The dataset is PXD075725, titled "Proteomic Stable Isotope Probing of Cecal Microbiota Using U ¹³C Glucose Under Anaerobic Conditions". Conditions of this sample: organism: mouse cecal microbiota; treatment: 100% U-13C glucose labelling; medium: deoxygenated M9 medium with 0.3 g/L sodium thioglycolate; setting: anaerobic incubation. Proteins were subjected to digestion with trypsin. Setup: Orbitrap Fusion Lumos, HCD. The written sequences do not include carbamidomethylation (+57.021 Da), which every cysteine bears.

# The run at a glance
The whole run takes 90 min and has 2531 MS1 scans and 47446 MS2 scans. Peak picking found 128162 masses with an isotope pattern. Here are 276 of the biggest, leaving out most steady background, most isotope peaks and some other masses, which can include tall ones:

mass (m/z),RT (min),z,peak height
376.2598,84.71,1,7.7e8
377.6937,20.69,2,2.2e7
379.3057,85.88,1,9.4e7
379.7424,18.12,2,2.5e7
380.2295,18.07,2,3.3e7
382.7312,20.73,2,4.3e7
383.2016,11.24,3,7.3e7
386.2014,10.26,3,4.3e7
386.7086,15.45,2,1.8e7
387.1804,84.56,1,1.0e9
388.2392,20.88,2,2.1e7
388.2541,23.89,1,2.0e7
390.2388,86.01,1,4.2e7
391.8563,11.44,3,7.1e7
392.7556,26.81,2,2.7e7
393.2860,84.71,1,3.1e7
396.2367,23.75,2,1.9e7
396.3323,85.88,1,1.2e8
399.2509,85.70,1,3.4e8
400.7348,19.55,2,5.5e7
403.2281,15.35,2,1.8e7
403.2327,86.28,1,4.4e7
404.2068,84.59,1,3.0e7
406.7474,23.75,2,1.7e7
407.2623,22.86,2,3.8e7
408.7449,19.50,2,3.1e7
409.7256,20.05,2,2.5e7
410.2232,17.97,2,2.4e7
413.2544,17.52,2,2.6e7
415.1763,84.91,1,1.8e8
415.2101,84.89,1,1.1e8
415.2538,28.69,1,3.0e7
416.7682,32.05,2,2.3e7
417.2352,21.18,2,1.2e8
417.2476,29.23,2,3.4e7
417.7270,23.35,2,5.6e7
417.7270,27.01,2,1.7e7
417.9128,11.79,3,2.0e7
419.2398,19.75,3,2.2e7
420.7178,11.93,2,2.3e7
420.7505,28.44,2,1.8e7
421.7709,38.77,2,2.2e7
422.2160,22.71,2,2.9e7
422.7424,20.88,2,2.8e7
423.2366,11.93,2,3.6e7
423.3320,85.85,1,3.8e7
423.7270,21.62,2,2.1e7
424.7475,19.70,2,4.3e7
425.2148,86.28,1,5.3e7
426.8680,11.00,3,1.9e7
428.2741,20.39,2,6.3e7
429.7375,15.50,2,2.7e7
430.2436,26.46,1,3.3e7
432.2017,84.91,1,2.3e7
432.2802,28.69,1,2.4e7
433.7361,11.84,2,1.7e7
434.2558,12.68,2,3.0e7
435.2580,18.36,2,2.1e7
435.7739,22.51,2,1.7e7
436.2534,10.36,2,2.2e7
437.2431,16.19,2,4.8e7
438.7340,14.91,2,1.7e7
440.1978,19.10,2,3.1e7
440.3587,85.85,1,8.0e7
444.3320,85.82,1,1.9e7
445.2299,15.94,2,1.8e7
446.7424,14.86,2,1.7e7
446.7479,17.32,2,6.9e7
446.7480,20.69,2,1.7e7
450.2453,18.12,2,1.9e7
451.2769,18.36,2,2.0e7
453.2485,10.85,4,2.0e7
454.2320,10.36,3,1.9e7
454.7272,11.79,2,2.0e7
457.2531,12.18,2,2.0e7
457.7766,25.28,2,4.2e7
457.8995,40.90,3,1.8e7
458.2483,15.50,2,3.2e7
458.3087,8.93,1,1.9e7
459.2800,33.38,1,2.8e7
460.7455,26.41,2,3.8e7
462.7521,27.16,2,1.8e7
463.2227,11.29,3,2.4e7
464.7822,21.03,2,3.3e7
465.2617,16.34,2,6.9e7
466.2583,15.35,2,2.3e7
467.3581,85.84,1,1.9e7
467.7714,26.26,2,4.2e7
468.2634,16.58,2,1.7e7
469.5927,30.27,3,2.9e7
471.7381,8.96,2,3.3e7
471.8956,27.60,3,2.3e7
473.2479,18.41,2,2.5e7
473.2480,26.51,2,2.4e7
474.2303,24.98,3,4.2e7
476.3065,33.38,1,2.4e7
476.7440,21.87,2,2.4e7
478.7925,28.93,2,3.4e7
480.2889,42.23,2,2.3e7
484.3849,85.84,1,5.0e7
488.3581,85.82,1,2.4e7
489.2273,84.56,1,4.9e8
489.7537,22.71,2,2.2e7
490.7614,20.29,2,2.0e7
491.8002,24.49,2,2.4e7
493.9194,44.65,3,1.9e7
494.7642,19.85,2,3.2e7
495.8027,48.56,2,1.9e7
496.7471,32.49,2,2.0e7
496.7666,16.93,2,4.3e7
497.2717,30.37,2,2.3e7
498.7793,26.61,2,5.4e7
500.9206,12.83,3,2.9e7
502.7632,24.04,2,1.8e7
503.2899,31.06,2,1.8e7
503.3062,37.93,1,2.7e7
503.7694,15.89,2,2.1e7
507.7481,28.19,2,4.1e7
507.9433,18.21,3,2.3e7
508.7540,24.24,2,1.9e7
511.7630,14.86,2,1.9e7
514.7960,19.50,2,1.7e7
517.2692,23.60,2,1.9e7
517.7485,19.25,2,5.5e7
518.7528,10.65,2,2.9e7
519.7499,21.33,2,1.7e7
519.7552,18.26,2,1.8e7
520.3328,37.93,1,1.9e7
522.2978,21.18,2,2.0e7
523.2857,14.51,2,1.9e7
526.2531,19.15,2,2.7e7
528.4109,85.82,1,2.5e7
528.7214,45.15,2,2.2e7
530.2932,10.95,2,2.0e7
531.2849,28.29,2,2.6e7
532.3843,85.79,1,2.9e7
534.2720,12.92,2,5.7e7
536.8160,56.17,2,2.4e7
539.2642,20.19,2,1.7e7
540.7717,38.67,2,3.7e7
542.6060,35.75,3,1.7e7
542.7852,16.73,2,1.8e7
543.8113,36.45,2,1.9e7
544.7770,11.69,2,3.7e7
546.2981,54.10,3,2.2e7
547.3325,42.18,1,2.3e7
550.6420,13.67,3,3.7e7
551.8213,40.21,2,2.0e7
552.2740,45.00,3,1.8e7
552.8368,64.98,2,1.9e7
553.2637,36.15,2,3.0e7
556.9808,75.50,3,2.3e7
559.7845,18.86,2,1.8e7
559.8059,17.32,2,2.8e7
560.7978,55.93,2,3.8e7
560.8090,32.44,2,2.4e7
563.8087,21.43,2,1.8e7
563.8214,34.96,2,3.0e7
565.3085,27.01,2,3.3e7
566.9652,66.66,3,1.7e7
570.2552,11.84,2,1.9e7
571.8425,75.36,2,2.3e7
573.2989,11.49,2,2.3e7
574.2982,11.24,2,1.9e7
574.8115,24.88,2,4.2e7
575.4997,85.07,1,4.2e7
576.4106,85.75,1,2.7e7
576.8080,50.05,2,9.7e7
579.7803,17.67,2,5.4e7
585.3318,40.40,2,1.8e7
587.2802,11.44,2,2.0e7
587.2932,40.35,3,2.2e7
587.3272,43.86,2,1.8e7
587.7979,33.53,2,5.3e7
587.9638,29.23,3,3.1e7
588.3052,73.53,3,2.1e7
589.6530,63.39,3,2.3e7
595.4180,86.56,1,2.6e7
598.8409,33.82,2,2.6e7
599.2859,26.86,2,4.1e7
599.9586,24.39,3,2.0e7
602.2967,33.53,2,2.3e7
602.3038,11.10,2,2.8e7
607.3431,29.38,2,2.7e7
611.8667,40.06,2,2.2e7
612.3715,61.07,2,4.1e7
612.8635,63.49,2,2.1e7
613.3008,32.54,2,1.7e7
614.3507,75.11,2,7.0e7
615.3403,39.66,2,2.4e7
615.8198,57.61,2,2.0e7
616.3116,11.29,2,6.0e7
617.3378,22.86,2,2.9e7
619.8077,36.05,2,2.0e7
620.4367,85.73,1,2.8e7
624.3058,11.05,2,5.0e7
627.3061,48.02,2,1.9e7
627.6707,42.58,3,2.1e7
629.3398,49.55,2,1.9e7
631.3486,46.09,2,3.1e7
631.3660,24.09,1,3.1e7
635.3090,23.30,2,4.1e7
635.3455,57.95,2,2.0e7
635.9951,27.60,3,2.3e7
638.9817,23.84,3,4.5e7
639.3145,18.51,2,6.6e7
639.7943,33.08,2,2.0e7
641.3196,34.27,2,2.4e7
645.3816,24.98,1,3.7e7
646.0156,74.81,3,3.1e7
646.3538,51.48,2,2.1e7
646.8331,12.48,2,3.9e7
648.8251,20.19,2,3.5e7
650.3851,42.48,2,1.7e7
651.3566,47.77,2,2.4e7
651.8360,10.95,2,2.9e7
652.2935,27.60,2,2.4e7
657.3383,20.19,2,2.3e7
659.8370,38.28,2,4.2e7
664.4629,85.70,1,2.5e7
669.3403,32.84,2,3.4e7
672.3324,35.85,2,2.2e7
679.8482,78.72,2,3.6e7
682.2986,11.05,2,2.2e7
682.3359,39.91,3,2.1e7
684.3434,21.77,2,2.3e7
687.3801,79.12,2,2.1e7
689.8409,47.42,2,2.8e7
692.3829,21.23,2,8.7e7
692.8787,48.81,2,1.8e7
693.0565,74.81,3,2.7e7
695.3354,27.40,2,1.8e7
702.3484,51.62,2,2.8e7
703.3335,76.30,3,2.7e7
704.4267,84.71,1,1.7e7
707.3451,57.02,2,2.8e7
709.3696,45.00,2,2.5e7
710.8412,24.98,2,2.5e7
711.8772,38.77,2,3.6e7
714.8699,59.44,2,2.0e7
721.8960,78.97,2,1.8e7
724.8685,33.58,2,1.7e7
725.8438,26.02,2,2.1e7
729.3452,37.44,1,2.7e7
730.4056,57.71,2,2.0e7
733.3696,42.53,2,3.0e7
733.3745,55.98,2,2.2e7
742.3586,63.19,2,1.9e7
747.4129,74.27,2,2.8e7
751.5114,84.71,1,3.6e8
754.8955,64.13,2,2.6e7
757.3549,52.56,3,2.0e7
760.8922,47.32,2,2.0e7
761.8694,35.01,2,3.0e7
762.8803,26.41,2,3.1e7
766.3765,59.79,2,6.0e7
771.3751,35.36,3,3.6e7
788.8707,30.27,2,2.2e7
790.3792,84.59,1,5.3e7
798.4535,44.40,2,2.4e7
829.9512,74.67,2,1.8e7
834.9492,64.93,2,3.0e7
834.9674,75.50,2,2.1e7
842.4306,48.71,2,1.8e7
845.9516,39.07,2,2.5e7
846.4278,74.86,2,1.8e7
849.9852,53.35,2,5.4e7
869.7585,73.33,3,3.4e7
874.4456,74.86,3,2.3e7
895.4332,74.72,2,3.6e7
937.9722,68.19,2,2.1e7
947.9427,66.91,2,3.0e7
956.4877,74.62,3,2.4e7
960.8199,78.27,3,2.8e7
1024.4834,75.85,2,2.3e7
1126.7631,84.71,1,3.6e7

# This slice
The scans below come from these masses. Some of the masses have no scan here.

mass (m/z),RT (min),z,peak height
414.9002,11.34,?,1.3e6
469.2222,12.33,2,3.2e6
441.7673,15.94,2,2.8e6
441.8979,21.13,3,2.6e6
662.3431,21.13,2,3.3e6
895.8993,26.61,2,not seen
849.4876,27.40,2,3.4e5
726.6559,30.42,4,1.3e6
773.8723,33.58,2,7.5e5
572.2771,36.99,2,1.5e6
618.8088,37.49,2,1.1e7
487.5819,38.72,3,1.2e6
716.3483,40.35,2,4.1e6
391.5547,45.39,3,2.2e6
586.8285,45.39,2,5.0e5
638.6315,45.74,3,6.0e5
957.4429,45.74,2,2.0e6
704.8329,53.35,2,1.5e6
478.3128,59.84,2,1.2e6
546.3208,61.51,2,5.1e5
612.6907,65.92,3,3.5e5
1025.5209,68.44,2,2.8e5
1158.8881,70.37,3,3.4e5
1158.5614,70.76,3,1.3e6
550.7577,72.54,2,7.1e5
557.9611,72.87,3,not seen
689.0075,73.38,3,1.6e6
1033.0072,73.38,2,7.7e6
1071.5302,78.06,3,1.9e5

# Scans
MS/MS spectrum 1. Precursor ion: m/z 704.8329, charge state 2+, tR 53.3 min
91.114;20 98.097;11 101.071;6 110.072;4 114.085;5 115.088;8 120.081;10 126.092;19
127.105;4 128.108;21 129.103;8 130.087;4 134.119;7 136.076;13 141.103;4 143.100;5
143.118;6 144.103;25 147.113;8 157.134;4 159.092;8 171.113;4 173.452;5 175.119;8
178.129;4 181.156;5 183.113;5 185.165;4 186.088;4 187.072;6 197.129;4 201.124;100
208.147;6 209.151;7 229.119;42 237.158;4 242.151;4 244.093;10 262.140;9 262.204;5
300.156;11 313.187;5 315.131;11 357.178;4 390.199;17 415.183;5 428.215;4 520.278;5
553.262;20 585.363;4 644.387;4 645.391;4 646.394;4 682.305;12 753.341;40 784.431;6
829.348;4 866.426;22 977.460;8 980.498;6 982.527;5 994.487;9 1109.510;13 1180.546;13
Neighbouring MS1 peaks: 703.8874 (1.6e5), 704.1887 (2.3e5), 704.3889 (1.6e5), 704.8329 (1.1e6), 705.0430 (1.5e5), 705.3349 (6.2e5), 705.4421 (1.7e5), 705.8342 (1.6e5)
Peptide call: N[Deamidated]LADQLAEYGADK
Probability correct: 0.98
Peak annotations: a2 = 201.124, b2 = 229.119, y7 = 753.341, y8 = 866.426, y5 = 553.262, y4 = 390.199, y10 = 1109.510, y11 = 1180.546, imm(Y) = 136.076, y6 = 682.305, b3 = 300.156, int. ADQ = 315.131, int. DQ = 244.093, y2 = 262.140, y9 = 994.487, y1-H2O = 129.103, y9-NH3 = 977.460, y1 = 147.113, imm(Q) = 101.071, int. AD = 187.072, b4 = 415.183, int. QLA = 313.187, int. DQL = 357.178, int. LADQ = 428.215, int. QL = 242.151, y1-NH3 = 130.087

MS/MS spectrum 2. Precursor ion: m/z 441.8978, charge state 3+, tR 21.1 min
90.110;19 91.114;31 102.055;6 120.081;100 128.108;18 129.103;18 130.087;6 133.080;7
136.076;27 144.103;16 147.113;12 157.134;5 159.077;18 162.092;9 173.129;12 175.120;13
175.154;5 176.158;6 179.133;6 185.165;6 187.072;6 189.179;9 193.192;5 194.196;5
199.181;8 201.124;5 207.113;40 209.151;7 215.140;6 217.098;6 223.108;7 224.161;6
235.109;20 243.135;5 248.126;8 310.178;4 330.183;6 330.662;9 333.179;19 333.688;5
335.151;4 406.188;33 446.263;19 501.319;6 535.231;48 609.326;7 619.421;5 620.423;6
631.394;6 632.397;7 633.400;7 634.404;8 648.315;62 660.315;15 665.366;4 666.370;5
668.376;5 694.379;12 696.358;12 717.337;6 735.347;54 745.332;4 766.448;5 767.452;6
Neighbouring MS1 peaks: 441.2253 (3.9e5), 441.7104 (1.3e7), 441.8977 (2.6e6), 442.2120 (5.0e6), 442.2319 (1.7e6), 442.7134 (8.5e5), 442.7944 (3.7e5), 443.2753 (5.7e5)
Peptide call: LKADAESYLGEK
Probability correct: 0.90
Peak annotations: imm(Y) = 136.076, y3 = 333.179, y4 = 446.263, y1-H2O = 129.103, y1 = 147.113, y6 = 696.358, y5 = 609.326, imm(E) = 102.055, y1-NH3 = 130.087

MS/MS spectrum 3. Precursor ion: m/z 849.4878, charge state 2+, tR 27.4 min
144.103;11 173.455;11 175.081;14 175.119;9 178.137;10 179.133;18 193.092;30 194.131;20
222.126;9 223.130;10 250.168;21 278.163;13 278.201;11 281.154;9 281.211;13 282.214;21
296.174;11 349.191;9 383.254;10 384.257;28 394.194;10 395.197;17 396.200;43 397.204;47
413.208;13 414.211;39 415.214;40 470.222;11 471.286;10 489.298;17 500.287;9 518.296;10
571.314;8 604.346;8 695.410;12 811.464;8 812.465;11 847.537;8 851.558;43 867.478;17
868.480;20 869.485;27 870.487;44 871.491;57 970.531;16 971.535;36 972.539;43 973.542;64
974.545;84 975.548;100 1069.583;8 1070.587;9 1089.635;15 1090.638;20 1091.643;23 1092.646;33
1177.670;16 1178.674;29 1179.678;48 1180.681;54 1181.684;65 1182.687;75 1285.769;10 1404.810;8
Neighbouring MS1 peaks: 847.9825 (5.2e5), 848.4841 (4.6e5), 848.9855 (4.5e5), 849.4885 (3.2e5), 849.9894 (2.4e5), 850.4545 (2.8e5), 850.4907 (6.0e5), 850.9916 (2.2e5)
Peptide call: not identified

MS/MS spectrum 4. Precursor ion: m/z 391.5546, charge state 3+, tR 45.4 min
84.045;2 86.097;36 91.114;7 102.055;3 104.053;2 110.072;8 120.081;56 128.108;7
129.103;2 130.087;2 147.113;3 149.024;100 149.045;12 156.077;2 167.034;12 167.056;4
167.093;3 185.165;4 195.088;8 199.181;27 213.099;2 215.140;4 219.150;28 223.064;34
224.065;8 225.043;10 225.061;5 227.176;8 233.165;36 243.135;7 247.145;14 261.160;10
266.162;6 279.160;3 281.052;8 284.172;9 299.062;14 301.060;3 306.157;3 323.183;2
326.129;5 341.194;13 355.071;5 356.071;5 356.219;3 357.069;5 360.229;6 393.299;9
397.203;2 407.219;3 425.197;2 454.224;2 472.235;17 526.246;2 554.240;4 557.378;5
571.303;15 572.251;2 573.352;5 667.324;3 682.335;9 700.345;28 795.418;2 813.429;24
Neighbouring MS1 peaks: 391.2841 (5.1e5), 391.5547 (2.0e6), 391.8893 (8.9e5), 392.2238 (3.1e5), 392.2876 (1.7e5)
Peptide call: VFIVEIMGHK
Probability correct: 0.99
Peak annotations: imm(F) = 120.081, imm(L/I) = 86.097, a2 = 219.150, y7 = 813.429, y4 = 472.235, b2 = 247.145, y3 = 341.194, y2 = 284.172, imm(H) = 110.072, b3 = 360.229, y2-H2O = 266.162, int. MGH = 326.129, y1 = 147.113, imm(E) = 102.055, y7^2 = 407.219, y1-H2O = 129.103, y3-H2O = 323.183, imm(E-H2O) = 84.045, imm(M) = 104.053, y1-NH3 = 130.087, y4-H2O = 454.224, y7-H2O = 795.418

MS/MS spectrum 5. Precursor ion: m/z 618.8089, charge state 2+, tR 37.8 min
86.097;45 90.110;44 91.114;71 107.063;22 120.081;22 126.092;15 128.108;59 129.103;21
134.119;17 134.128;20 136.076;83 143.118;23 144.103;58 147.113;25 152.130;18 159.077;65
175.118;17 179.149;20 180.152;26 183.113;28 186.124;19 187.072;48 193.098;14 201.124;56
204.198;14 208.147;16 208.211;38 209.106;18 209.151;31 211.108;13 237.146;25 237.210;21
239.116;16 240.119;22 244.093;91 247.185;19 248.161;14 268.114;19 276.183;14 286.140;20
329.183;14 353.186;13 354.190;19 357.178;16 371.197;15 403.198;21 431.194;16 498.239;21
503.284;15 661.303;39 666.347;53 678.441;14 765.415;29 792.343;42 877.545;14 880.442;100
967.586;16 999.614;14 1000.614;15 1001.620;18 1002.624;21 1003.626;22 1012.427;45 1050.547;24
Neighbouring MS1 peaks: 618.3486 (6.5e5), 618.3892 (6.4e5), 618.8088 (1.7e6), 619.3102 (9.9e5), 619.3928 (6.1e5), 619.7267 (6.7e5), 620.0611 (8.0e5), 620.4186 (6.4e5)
Peptide call: DAGLDVYEQVK
Probability correct: 0.99
Peak annotations: y7 = 880.442, b3 = 244.093, imm(Y) = 136.076, a2 = 159.077, y5 = 666.347, b2 = 187.072, imm(L/I) = 86.097, y6 = 765.415, y1 = 147.113, y9 = 1050.547, y1-H2O = 129.103, int. GLD = 286.140, b4 = 357.178, y4 = 503.284, a4 = 329.183

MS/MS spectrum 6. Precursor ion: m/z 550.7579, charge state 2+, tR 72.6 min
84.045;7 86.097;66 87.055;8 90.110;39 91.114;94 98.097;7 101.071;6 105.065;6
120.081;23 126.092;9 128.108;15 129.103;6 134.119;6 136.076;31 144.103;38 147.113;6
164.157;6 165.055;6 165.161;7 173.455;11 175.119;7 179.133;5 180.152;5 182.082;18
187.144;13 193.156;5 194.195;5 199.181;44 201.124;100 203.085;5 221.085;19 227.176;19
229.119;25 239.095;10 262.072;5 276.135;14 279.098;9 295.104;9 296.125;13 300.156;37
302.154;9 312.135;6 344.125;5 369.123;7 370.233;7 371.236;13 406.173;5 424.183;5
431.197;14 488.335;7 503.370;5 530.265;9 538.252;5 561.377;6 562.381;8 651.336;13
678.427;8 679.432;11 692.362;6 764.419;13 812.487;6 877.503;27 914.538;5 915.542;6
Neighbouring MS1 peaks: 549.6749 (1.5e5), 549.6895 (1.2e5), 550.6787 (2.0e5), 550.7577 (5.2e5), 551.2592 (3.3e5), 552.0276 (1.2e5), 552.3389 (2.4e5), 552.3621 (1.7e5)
Peptide call: DIAMVFQNY
Probability correct: 0.99
Peak annotations: a2 = 201.124, imm(L/I) = 86.097, b3 = 300.156, imm(Y) = 136.076, b2 = 229.119, imm(F) = 120.081, y1 = 182.082, b4 = 431.197, y2 = 296.125, y2-NH3 = 279.098, b5 = 530.265, int. AMV = 302.154, imm(N) = 87.055, imm(Q-NH3) = 84.045, imm(Q) = 101.071, y3 = 424.183, y3-H2O = 406.173

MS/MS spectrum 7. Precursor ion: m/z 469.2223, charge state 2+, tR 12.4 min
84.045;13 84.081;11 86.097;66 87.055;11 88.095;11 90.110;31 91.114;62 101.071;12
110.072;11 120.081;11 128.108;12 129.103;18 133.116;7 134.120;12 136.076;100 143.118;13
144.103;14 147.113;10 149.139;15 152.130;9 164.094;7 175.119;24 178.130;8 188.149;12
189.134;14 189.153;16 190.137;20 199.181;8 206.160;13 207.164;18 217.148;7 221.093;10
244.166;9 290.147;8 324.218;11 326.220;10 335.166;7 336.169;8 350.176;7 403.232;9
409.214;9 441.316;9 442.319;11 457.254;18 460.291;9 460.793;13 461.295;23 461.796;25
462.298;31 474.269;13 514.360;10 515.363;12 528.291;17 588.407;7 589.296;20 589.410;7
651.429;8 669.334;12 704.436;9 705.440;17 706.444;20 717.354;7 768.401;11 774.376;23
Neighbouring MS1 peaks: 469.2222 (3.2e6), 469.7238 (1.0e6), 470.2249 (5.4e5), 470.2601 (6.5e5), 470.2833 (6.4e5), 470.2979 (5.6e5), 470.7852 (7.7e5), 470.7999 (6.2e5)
Peptide call: YGQDALDR
Probability correct: 0.90
Not ruled out: GYQDAEVR [0.05]
More than one peptide fits the precursor and some of the fragments.
Peak annotations, assuming the first: imm(Y) = 136.076, imm(L/I) = 86.097, y1 = 175.119, y7 = 774.376, y5 = 589.296, y4 = 474.269, imm(Q-NH3) = 84.045, imm(Q) = 101.071, b2 = 221.093, y3 = 403.232, y2 = 290.147, y6-H2O^2 = 350.176, y6 = 717.354

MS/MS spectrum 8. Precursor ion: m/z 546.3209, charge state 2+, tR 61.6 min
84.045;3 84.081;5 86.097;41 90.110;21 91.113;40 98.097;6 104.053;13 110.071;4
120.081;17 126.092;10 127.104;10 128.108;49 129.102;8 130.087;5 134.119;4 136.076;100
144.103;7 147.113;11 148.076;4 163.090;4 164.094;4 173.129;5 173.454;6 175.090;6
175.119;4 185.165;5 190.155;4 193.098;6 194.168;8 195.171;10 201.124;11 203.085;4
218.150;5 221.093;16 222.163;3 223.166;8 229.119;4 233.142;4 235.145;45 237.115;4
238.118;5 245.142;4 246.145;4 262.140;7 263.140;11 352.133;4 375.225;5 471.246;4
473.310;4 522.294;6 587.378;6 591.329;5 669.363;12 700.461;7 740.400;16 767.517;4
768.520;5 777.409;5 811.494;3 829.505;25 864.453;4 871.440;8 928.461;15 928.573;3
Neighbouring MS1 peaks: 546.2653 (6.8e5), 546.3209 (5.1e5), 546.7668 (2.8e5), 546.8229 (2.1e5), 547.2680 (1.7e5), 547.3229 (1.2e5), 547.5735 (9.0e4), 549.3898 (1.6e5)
Peptide call: YVEILDIVK
Probability correct: 0.85
Not ruled out: anything else [0.15]
Peak annotations: imm(Y) = 136.076, a2 = 235.145, imm(L/I) = 86.097, y7 = 829.505, b2 = 263.140, y1 = 147.113, y1-H2O = 129.102, y6 = 700.461, y5 = 587.378, imm(K-NH3) = 84.081, y1-NH3 = 130.087, int. EILD = 471.246, y8 = 928.573, imm(E-H2O) = 84.045, y7-H2O = 811.494

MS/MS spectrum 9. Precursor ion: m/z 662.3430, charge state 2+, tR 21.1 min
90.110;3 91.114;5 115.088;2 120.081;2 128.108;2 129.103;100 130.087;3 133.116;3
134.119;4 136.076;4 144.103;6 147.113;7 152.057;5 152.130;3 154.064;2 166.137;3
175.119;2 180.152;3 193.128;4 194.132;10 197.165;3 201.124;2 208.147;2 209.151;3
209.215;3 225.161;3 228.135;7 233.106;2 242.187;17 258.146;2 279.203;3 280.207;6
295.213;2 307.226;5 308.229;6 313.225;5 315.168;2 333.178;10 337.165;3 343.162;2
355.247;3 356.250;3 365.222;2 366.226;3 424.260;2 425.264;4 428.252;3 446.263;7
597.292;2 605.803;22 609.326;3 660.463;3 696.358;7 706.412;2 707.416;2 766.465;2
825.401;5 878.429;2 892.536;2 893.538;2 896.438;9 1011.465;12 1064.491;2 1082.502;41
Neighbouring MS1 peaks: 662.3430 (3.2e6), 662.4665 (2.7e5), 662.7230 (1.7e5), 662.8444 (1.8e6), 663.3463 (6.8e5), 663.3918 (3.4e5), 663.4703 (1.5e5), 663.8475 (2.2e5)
The same neutral mass as scan 2, in a different charge state and at about the same time. Shared peaks include that scan's y1, y3, y4, y5 and y6.
Peptide call: LKADAESYLGEK
Probability correct: 0.99
Peak annotations: y1-H2O = 129.103, y10 = 1082.502, y11^2 = 605.803, b2 = 242.187, y9 = 1011.465, y3 = 333.178, y8 = 896.438, y6 = 696.358, y4 = 446.263, y1 = 147.113, b3 = 313.225, y7 = 825.401, imm(Y) = 136.076, b2-NH3 = 225.161, b4 = 428.252, y1-NH3 = 130.087, y5 = 609.326, b8 = 878.429, y3-H2O = 315.168, b3-H2O = 295.213, y11-NH3^2 = 597.292, y10-H2O = 1064.491, y2-H2O = 258.146

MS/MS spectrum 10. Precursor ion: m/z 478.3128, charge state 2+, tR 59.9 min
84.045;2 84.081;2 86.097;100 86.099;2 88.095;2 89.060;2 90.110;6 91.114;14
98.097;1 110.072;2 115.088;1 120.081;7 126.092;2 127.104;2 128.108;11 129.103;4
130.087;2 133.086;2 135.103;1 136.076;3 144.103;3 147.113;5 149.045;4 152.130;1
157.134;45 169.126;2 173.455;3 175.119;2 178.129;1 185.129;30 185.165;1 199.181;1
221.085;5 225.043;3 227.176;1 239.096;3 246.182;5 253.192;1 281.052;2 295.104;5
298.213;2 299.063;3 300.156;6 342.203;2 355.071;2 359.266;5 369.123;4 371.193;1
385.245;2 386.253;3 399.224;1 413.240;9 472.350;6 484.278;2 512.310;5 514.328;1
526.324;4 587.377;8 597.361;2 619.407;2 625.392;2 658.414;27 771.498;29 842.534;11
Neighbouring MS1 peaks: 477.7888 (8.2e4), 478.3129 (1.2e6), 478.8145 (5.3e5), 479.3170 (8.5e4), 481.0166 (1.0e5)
Peptide call: LAIADILVK
Probability correct: 0.99
Peak annotations: imm(L/I) = 86.097, a2 = 157.134, b2 = 185.129, y7 = 771.498, y6 = 658.414, y8 = 842.534, int. IADI = 413.240, y5 = 587.377, y4 = 472.350, int. IAD = 300.156, y3 = 359.266, y2 = 246.182, y1 = 147.113, y1-H2O = 129.103, y7^2 = 386.253, imm(K-NH3) = 84.081, b5 = 484.278, y1-NH3 = 130.087, b6 = 597.361, int. DIL = 342.203, b3 = 298.213, int. AIAD = 371.193, int. IL = 227.176, int. IL-CO = 199.181

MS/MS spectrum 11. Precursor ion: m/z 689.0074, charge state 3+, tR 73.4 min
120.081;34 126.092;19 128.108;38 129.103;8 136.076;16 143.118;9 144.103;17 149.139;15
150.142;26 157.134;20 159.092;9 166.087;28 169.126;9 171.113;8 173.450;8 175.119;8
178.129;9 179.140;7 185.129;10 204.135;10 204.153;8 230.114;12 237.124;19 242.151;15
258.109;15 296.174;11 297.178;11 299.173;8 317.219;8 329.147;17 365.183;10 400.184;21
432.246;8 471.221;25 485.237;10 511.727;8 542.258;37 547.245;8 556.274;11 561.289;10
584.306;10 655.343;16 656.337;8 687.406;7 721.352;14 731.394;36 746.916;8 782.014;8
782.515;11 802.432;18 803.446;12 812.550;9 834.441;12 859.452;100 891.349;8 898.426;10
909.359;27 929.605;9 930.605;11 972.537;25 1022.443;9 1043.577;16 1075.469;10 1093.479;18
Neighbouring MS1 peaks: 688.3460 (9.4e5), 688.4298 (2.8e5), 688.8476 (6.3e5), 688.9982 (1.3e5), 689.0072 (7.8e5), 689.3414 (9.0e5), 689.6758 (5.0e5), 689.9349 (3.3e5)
Peptide call: TQSAFSDDGLAIGAGLEDLGK
Probability correct: 0.99
Peak annotations: y9 = 859.452, y7 = 731.394, imm(F) = 120.081, b9 = 909.359, y10 = 972.537, b11 = 1093.479, y8 = 802.432, y11 = 1043.577, int. GLA = 242.151, b2 = 230.114, b11-H2O = 1075.469, y2 = 204.135, y5 = 561.289, b10 = 1022.443, y4 = 432.246, int. IGAG = 299.173, b9-H2O = 891.349, y3 = 317.219, y1-H2O = 129.103

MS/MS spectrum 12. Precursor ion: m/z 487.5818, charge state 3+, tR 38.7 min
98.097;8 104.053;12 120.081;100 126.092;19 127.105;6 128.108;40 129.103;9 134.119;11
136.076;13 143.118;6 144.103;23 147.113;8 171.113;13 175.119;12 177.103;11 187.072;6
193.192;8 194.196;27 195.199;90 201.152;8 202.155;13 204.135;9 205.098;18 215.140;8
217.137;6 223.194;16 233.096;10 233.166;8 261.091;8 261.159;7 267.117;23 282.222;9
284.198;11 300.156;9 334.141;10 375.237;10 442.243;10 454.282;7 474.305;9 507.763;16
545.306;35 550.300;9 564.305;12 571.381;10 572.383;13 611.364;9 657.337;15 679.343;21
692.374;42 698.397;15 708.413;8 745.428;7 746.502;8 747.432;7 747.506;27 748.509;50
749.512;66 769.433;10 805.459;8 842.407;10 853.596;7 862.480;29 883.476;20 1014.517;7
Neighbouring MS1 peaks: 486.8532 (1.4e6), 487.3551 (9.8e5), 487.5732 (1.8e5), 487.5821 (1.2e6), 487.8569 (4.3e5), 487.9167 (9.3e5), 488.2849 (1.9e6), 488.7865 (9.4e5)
Peptide call: FGELMNASHVSLR
Probability correct: 0.99
Peak annotations: imm(F) = 120.081, y8 = 883.476, b2 = 205.098, y9^2 = 507.763, y12^2 = 657.337, y6 = 698.397, imm(M) = 104.053, y1 = 175.119, y10^2 = 564.305, a2 = 177.103, y3 = 375.237, y7 = 769.433, b3 = 334.141, y8^2 = 442.243, y5 = 611.364, int. GEL = 300.156, y4 = 474.305, y9 = 1014.517

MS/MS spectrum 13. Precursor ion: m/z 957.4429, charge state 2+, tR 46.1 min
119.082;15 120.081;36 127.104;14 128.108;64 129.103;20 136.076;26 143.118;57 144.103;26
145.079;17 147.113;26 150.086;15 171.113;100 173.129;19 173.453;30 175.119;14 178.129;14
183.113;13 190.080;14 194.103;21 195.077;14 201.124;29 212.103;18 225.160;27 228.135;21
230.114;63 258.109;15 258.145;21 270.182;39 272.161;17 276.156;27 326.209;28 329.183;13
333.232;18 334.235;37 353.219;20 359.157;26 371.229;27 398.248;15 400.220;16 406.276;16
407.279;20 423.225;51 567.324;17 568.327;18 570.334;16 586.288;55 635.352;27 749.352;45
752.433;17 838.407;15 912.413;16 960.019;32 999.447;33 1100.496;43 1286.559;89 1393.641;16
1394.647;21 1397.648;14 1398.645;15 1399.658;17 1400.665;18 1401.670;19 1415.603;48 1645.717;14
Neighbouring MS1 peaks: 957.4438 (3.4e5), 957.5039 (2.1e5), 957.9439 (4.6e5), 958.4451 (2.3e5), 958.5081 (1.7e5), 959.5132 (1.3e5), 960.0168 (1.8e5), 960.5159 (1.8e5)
Peptide call: GLTGVAEGNITADEYM[Oxidation]EK
Probability correct: 0.90
Peak annotations: b2 = 171.113, y11 = 1286.559, a2 = 143.118, y12 = 1415.603, y2 = 276.156, int. LTGV = 371.229, imm(Y) = 136.076, y1 = 147.113, y2-H2O = 258.145, int. GVA = 228.135, y1-H2O = 129.103, b3 = 272.161, int. NITA = 400.220, int. AEG = 258.109, b4 = 329.183

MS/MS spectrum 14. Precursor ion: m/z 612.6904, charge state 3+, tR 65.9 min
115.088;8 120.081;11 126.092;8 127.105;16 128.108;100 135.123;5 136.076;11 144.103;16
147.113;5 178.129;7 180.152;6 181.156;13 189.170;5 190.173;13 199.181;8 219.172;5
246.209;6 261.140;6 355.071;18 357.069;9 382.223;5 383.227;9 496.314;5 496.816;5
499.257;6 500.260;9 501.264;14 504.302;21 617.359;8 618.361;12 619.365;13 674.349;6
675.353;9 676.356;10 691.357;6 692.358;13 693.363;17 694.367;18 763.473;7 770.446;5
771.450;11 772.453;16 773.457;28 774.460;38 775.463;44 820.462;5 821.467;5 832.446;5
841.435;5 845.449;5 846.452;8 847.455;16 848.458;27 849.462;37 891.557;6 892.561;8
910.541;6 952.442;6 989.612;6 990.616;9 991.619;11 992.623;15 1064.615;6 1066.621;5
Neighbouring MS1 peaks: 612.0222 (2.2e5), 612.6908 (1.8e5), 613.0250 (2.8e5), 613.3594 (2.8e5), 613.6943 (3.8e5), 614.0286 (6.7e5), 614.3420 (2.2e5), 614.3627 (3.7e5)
Peptide call: unknown

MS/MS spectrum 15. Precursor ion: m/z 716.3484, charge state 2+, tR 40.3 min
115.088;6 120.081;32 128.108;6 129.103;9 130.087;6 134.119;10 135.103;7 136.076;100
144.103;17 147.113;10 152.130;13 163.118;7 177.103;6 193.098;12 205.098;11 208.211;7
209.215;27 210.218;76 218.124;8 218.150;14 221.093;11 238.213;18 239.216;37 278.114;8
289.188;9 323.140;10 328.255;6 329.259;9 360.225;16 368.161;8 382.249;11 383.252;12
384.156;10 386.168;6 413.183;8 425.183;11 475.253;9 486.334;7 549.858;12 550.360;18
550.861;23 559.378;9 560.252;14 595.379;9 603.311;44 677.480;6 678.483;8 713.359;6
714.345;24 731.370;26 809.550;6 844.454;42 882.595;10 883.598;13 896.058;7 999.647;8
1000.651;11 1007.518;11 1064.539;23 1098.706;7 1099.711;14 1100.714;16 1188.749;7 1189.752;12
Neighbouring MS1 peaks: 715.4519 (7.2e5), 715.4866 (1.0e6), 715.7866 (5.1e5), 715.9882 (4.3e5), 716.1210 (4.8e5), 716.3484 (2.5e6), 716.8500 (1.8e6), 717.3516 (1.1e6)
Peptide call: FGYGYLQGADAAAK
Probability correct: 0.99
Peak annotations: imm(Y) = 136.076, y7 = 603.311, y9 = 844.454, imm(F) = 120.081, y8 = 731.370, y8-NH3 = 714.345, y11 = 1064.539, y4 = 360.225, y2 = 218.150, int. GY-CO = 193.098, b4 = 425.183, b2 = 205.098, int. GY = 221.093, y10 = 1007.518, y1 = 147.113, int. YGY = 384.156, y5 = 475.253, y1-H2O = 129.103, y3 = 289.188, int. GYG = 278.114, b3 = 368.161, y8-H2O = 713.359, y1-NH3 = 130.087, a2 = 177.103

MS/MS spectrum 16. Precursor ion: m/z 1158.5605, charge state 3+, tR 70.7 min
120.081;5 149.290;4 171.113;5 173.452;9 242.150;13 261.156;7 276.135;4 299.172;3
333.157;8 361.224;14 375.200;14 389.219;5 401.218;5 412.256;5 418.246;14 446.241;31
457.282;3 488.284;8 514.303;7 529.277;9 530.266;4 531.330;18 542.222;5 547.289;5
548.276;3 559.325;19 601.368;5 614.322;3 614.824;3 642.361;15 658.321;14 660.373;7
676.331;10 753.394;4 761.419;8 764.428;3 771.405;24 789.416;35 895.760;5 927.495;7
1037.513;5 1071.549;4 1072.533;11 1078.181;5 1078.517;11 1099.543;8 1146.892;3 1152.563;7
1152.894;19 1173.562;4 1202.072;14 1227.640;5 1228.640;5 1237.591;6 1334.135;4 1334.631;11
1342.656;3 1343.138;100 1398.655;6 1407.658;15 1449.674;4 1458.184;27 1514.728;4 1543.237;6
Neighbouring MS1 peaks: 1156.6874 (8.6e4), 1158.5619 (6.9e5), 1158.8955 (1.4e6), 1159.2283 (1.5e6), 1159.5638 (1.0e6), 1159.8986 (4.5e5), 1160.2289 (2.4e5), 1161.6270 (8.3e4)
Peptide call: IGAFGLTEPNAGSDAGGTETTALDKGDYYLLNGGK
Probability correct: 0.99
Peak annotations: y27^2 = 1343.138, b8 = 789.416, b5 = 446.241, y29^2 = 1458.184, b8-H2O = 771.405, precursor-NH3^3 = 1152.894, b6 = 559.325, a6 = 531.330, b7-H2O = 642.361, y28^2 = 1407.658, a5 = 418.246, y24^2 = 1202.072, a4 = 361.224, y4 = 375.200, b3 = 242.150, y21^2 = 1072.533, y32^3 M+1 = 1078.517, y27-NH3^2 = 1334.631, int. GAFG = 333.157, y10 = 1099.543, y5 = 488.284, a8 = 761.419, y3 = 261.156, precursor-H2O^3 = 1152.563, y8 = 927.495, b7 = 660.373, y31^2 = 1543.237, y25^2 = 1237.591, y28-H2O^2 = 1398.655, y6 = 601.368, b4 = 389.219, y11 M+1 = 1228.640, int. PNAGSD = 542.222, y32^3 = 1078.181, y11 = 1227.640, imm(F) = 120.081, b2 = 171.113, b11 = 1071.549, int. GAF = 276.135, y30^2 = 1514.728, y29-NH3^2 = 1449.674, y27-H2O^2 = 1334.135, y23^2 = 1173.562, y12 = 1342.656, y11^2 M+1 = 614.824, y7 = 764.428, y11^2 = 614.322

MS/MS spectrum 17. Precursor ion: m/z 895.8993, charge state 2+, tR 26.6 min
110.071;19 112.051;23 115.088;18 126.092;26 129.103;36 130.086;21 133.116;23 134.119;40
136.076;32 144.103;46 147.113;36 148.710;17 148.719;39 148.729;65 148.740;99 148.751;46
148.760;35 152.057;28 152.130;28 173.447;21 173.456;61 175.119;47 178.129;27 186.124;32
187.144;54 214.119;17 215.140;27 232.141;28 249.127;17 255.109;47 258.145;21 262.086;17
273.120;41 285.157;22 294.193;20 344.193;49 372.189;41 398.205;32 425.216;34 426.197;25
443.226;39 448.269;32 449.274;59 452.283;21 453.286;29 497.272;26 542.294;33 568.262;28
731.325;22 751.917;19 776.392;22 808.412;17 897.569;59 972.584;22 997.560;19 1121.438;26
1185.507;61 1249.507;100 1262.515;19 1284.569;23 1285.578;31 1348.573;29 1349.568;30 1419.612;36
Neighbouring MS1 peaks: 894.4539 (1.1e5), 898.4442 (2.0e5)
Peptide call: GTNVAVGAENM[Oxidation]YYED[Methyl]K
Probability correct: 0.80
Not ruled out: GTNVAVGAENM[Oxidation]YYE[Methyl]DK [0.10]
These differ only in where the modification sits.
Peak annotations, assuming the first: y10 = 1249.507, y10-CH4SO = 1185.507, a4 = 344.193, b3-H2O = 255.109, b3 = 273.120, b4 = 372.189, b5 = 443.226, y1 = 147.113, y1-H2O = 129.103, y12 = 1419.612, b5-H2O = 425.216, b6 = 542.294, imm(Y) = 136.076, y11-CH4SO M+1 = 1285.578, y11 M+1 = 1349.568, y11 = 1348.573, y4 = 568.262, y8 = 1121.438, b5-NH3 = 426.197, y11-CH4SO = 1284.569, int. NVA = 285.157, y5 = 731.325, y1-NH3 = 130.086, y2-H2O = 258.145

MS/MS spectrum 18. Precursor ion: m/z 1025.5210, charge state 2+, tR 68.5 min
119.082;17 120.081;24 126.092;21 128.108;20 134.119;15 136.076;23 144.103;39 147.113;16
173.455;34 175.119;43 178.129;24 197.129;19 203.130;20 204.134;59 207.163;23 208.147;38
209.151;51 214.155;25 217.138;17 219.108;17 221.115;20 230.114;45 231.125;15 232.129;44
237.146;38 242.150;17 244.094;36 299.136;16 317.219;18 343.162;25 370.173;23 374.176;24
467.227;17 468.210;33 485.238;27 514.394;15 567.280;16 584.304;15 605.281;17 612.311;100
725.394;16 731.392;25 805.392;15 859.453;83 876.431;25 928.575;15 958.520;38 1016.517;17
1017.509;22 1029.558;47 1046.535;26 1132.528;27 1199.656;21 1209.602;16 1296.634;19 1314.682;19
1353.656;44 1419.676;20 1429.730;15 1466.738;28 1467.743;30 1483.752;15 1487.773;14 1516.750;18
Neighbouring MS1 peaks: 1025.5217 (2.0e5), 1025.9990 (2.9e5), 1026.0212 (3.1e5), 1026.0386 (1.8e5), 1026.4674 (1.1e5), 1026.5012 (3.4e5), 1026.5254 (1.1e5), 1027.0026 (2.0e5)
Peptide call: QIDAVLNSYGIASIEEAEK
Probability correct: 0.75
Not ruled out: anything else [0.25]
Peak annotations: y10 = 1046.535, a2 = 214.155, y8 = 876.431, imm(Y) = 136.076, y12 = 1296.634, b13-H2O = 1314.682, y5 = 605.281, b2 = 242.150, precursor-H2O^2 = 1016.517, y1 = 147.113, y11 = 1209.602, y7 = 805.392
Likely co-fragmented peptide: TQSAFSDDGLAVGAGLEDLGK (2+), giving y2 = 204.134, b2 = 230.114, y3 = 317.219, y7 = 731.392, y9 = 859.453, y10 = 958.520, y11 = 1029.558, y16 = 1516.750

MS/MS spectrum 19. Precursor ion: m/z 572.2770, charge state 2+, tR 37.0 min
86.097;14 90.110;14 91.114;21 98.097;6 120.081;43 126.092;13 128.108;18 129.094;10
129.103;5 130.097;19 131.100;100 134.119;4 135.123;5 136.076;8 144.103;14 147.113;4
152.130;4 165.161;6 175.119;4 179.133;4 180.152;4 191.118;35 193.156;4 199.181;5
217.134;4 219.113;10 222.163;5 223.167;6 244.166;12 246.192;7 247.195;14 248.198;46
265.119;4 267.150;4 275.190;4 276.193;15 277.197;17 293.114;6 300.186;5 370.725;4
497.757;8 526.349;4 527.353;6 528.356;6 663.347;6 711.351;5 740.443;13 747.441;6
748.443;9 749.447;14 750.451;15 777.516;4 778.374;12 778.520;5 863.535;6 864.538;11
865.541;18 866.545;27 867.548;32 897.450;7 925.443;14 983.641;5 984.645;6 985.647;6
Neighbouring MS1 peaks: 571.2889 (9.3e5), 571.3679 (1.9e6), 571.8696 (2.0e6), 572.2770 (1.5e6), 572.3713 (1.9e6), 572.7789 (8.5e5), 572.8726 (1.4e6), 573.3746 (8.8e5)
Peptide call: AFFDQYQPK
Probability correct: 0.99
Peak annotations: imm(F) = 120.081, a2 = 191.118, y7 = 925.443, y6 = 778.374, y2 = 244.166, b2 = 219.113, imm(Y) = 136.076, y5 = 663.347, y1-H2O = 129.103, y1 = 147.113

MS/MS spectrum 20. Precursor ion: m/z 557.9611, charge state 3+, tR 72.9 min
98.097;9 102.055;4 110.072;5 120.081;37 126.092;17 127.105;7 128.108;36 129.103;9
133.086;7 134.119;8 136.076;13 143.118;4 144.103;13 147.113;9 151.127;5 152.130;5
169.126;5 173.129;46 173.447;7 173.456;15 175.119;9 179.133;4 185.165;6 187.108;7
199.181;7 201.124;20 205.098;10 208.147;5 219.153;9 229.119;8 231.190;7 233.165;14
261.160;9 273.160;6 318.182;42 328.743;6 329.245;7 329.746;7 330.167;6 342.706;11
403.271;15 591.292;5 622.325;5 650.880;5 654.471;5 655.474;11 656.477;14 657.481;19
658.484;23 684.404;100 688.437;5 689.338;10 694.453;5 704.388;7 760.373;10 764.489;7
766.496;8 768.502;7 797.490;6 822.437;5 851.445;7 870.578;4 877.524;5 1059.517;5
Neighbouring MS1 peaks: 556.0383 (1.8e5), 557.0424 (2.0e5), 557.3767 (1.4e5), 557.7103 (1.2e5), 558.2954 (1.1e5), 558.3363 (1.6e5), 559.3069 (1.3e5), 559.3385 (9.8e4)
Peptide call: SLEVIADALAGFNHSK
Probability correct: 0.90
Peak annotations: a2 = 173.129, imm(F) = 120.081, b2 = 201.124, y7 = 760.373, y6 = 689.338, y1-H2O = 129.103, y1 = 147.113, b3 = 330.167, y10 = 1059.517, imm(H) = 110.072, y12^2 = 622.325, imm(E) = 102.055

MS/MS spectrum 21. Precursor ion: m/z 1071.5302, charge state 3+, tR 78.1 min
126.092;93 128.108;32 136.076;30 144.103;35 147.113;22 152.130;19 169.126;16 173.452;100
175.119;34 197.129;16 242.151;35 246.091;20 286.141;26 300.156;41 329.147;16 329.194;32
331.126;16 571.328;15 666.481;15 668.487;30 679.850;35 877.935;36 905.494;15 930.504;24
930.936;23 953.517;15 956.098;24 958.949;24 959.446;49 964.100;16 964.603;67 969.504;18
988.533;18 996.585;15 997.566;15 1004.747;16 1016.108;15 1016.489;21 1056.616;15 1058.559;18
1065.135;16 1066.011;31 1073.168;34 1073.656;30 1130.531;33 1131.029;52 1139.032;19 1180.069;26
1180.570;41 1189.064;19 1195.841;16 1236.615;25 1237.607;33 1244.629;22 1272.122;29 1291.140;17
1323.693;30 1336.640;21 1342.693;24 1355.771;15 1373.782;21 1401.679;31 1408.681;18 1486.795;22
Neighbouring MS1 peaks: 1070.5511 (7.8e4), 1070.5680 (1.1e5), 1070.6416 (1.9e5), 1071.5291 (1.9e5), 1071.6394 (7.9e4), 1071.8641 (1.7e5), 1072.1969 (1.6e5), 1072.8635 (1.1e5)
Peptide call: EGIIQEALVETIGCSGMTHSAAMAAEILPGR
Probability correct: 0.90
Peak annotations: y22^2 M+1 = 1131.029, y19^2 M+1 = 959.446, y23^2 M+1 = 1180.570, b3 = 300.156, y1 = 175.119, y22^2 = 1130.531, y3 = 329.194, y21^2 = 1066.011, y13 = 1323.693, y25^2 = 1272.122, y23^2 = 1180.069, y24^2 = 1236.615, y19^2 = 958.949, y26^2 = 1336.640, b9 = 953.517

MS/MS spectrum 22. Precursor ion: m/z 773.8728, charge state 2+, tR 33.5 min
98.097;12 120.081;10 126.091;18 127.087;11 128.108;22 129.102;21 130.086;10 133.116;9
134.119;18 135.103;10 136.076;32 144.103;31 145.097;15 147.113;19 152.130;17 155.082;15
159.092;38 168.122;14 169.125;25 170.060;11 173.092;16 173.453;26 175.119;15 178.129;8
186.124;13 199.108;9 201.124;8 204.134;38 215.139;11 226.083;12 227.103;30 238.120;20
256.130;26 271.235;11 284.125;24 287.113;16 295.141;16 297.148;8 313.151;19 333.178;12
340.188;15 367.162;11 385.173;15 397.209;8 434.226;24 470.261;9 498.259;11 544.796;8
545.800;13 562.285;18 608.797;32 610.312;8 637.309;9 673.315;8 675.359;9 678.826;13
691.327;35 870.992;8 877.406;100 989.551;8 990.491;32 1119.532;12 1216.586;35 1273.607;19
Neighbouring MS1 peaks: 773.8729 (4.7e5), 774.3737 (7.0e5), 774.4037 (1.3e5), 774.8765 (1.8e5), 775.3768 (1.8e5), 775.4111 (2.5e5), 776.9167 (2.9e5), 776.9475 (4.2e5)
Peptide call: ATTGPEIWEQTEGK
Probability correct: 0.99
Peak annotations: y7 = 877.406, imm(W) = 159.092, y2 = 204.134, y10 = 1216.586, y6 = 691.327, y10^2 = 608.797, y8 = 990.491, int. PE = 227.103, b3-H2O = 256.130, int. GPE = 284.125, y4 = 434.226, y1-H2O = 129.102, y1 = 147.113, y11 = 1273.607, b4-H2O = 313.151, y5 = 562.285, b2 = 173.092, a2 = 145.097, b2-H2O = 155.082, int. TGPE = 385.173, int. PEI = 340.188, y12-H2O^2 = 678.826, y2-H2O = 186.124, y9 = 1119.532, y3 = 333.178, y1-NH3 = 130.086, y11^2 = 637.309, int. PE-CO = 199.108, int. GPEI = 397.209, y6-H2O = 673.315

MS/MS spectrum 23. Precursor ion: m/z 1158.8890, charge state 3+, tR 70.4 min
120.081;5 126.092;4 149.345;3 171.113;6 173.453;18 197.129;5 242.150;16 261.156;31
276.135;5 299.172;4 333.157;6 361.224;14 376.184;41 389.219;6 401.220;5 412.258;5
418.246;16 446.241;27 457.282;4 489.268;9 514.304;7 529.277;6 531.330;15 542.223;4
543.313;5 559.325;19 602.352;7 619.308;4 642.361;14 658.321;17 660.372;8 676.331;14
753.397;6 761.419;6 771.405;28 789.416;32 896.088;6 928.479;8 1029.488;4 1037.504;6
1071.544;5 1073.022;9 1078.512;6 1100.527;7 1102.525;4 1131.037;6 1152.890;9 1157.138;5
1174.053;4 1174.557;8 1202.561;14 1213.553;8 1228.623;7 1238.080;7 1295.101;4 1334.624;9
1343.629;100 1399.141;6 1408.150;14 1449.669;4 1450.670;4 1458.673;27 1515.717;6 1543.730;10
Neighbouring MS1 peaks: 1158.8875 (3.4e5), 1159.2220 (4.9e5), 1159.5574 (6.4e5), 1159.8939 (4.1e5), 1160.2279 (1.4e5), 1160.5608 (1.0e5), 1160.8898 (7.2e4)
Relative to scan 16, the neutral mass is about 0.99 Da heavier. The peaks in common include that scan's b3, b4, b5, b6, b7, b8, b11 and y3. Shifted by that mass: that scan's y4 to 376.184, y5 to 489.268, y6 to 602.352, y8 to 928.479, y10 to 1100.527.
Peptide call: IGAFGLTEPNAGSDAGGTETTALDKGDYYLLN[Deamidated]GGK
Probability correct: 0.98
Peak annotations: y4 = 376.184, b8 = 789.416, y3 = 261.156, b8-H2O = 771.405, b5 = 446.241, b6 = 559.325, b3 = 242.150, a5 = 418.246, a6 = 531.330, y24^2 = 1202.561, a4 = 361.224, b7-H2O = 642.361, y28^2 = 1408.150, y31^2 = 1543.730, precursor-H2O^3 = 1152.890, y5 = 489.268, y27-H2O^2 = 1334.624, y21^2 = 1073.022, y23^2 M+1 = 1174.557, y8 = 928.479, b7 = 660.372, y10 = 1100.527, y6 = 602.352, y25^2 = 1238.080, y11 = 1228.623, a8 = 761.419, b17 = 1515.717, b4 = 389.219, y28-H2O^2 = 1399.141, y32^3 = 1078.512, int. GAFG = 333.157, b2 = 171.113, y20^2 = 1037.504, imm(F) = 120.081, b11 = 1071.544, int. GAF = 276.135, int. PNAGSD = 542.223, y26^2 = 1295.101, y23^2 = 1174.053, y29-H2O^2 = 1449.669

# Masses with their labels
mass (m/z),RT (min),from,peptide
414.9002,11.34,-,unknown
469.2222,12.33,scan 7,YGQDALDR
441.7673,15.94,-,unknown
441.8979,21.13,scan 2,LKADAESYLGEK
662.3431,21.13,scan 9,LKADAESYLGEK
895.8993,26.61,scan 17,GTNVAVGAENM[Oxidation]YYED[Methyl]K (site uncertain)
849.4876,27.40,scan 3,unknown
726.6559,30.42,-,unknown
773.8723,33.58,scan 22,ATTGPEIWEQTEGK
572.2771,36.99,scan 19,AFFDQYQPK
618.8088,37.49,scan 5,DAGLDVYEQVK
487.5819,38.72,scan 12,FGELMNASHVSLR
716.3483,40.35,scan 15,FGYGYLQGADAAAK
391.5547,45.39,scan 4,VFIVEIMGHK
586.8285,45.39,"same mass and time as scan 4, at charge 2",VFIVEIMGHK
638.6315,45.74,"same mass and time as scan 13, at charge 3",GLTGVAEGNITADEYM[Oxidation]EK
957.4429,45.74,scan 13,GLTGVAEGNITADEYM[Oxidation]EK
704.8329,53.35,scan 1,N[Deamidated]LADQLAEYGADK
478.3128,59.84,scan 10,LAIADILVK
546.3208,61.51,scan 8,YVEILDIVK
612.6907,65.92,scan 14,unknown
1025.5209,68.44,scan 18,QIDAVLNSYGIASIEEAEK (uncertain)
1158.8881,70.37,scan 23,IGAFGLTEPNAGSDAGGTETTALDKGDYYLLN[Deamidated]GGK
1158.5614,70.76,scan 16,IGAFGLTEPNAGSDAGGTETTALDKGDYYLLNGGK
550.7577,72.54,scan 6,DIAMVFQNY
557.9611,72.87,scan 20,SLEVIADALAGFNHSK
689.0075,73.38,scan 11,TQSAFSDDGLAIGAGLEDLGK
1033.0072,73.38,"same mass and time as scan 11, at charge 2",TQSAFSDDGLAIGAGLEDLGK
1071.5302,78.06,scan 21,EGIIQEALVETIGCSGMTHSAAMAAEILPGR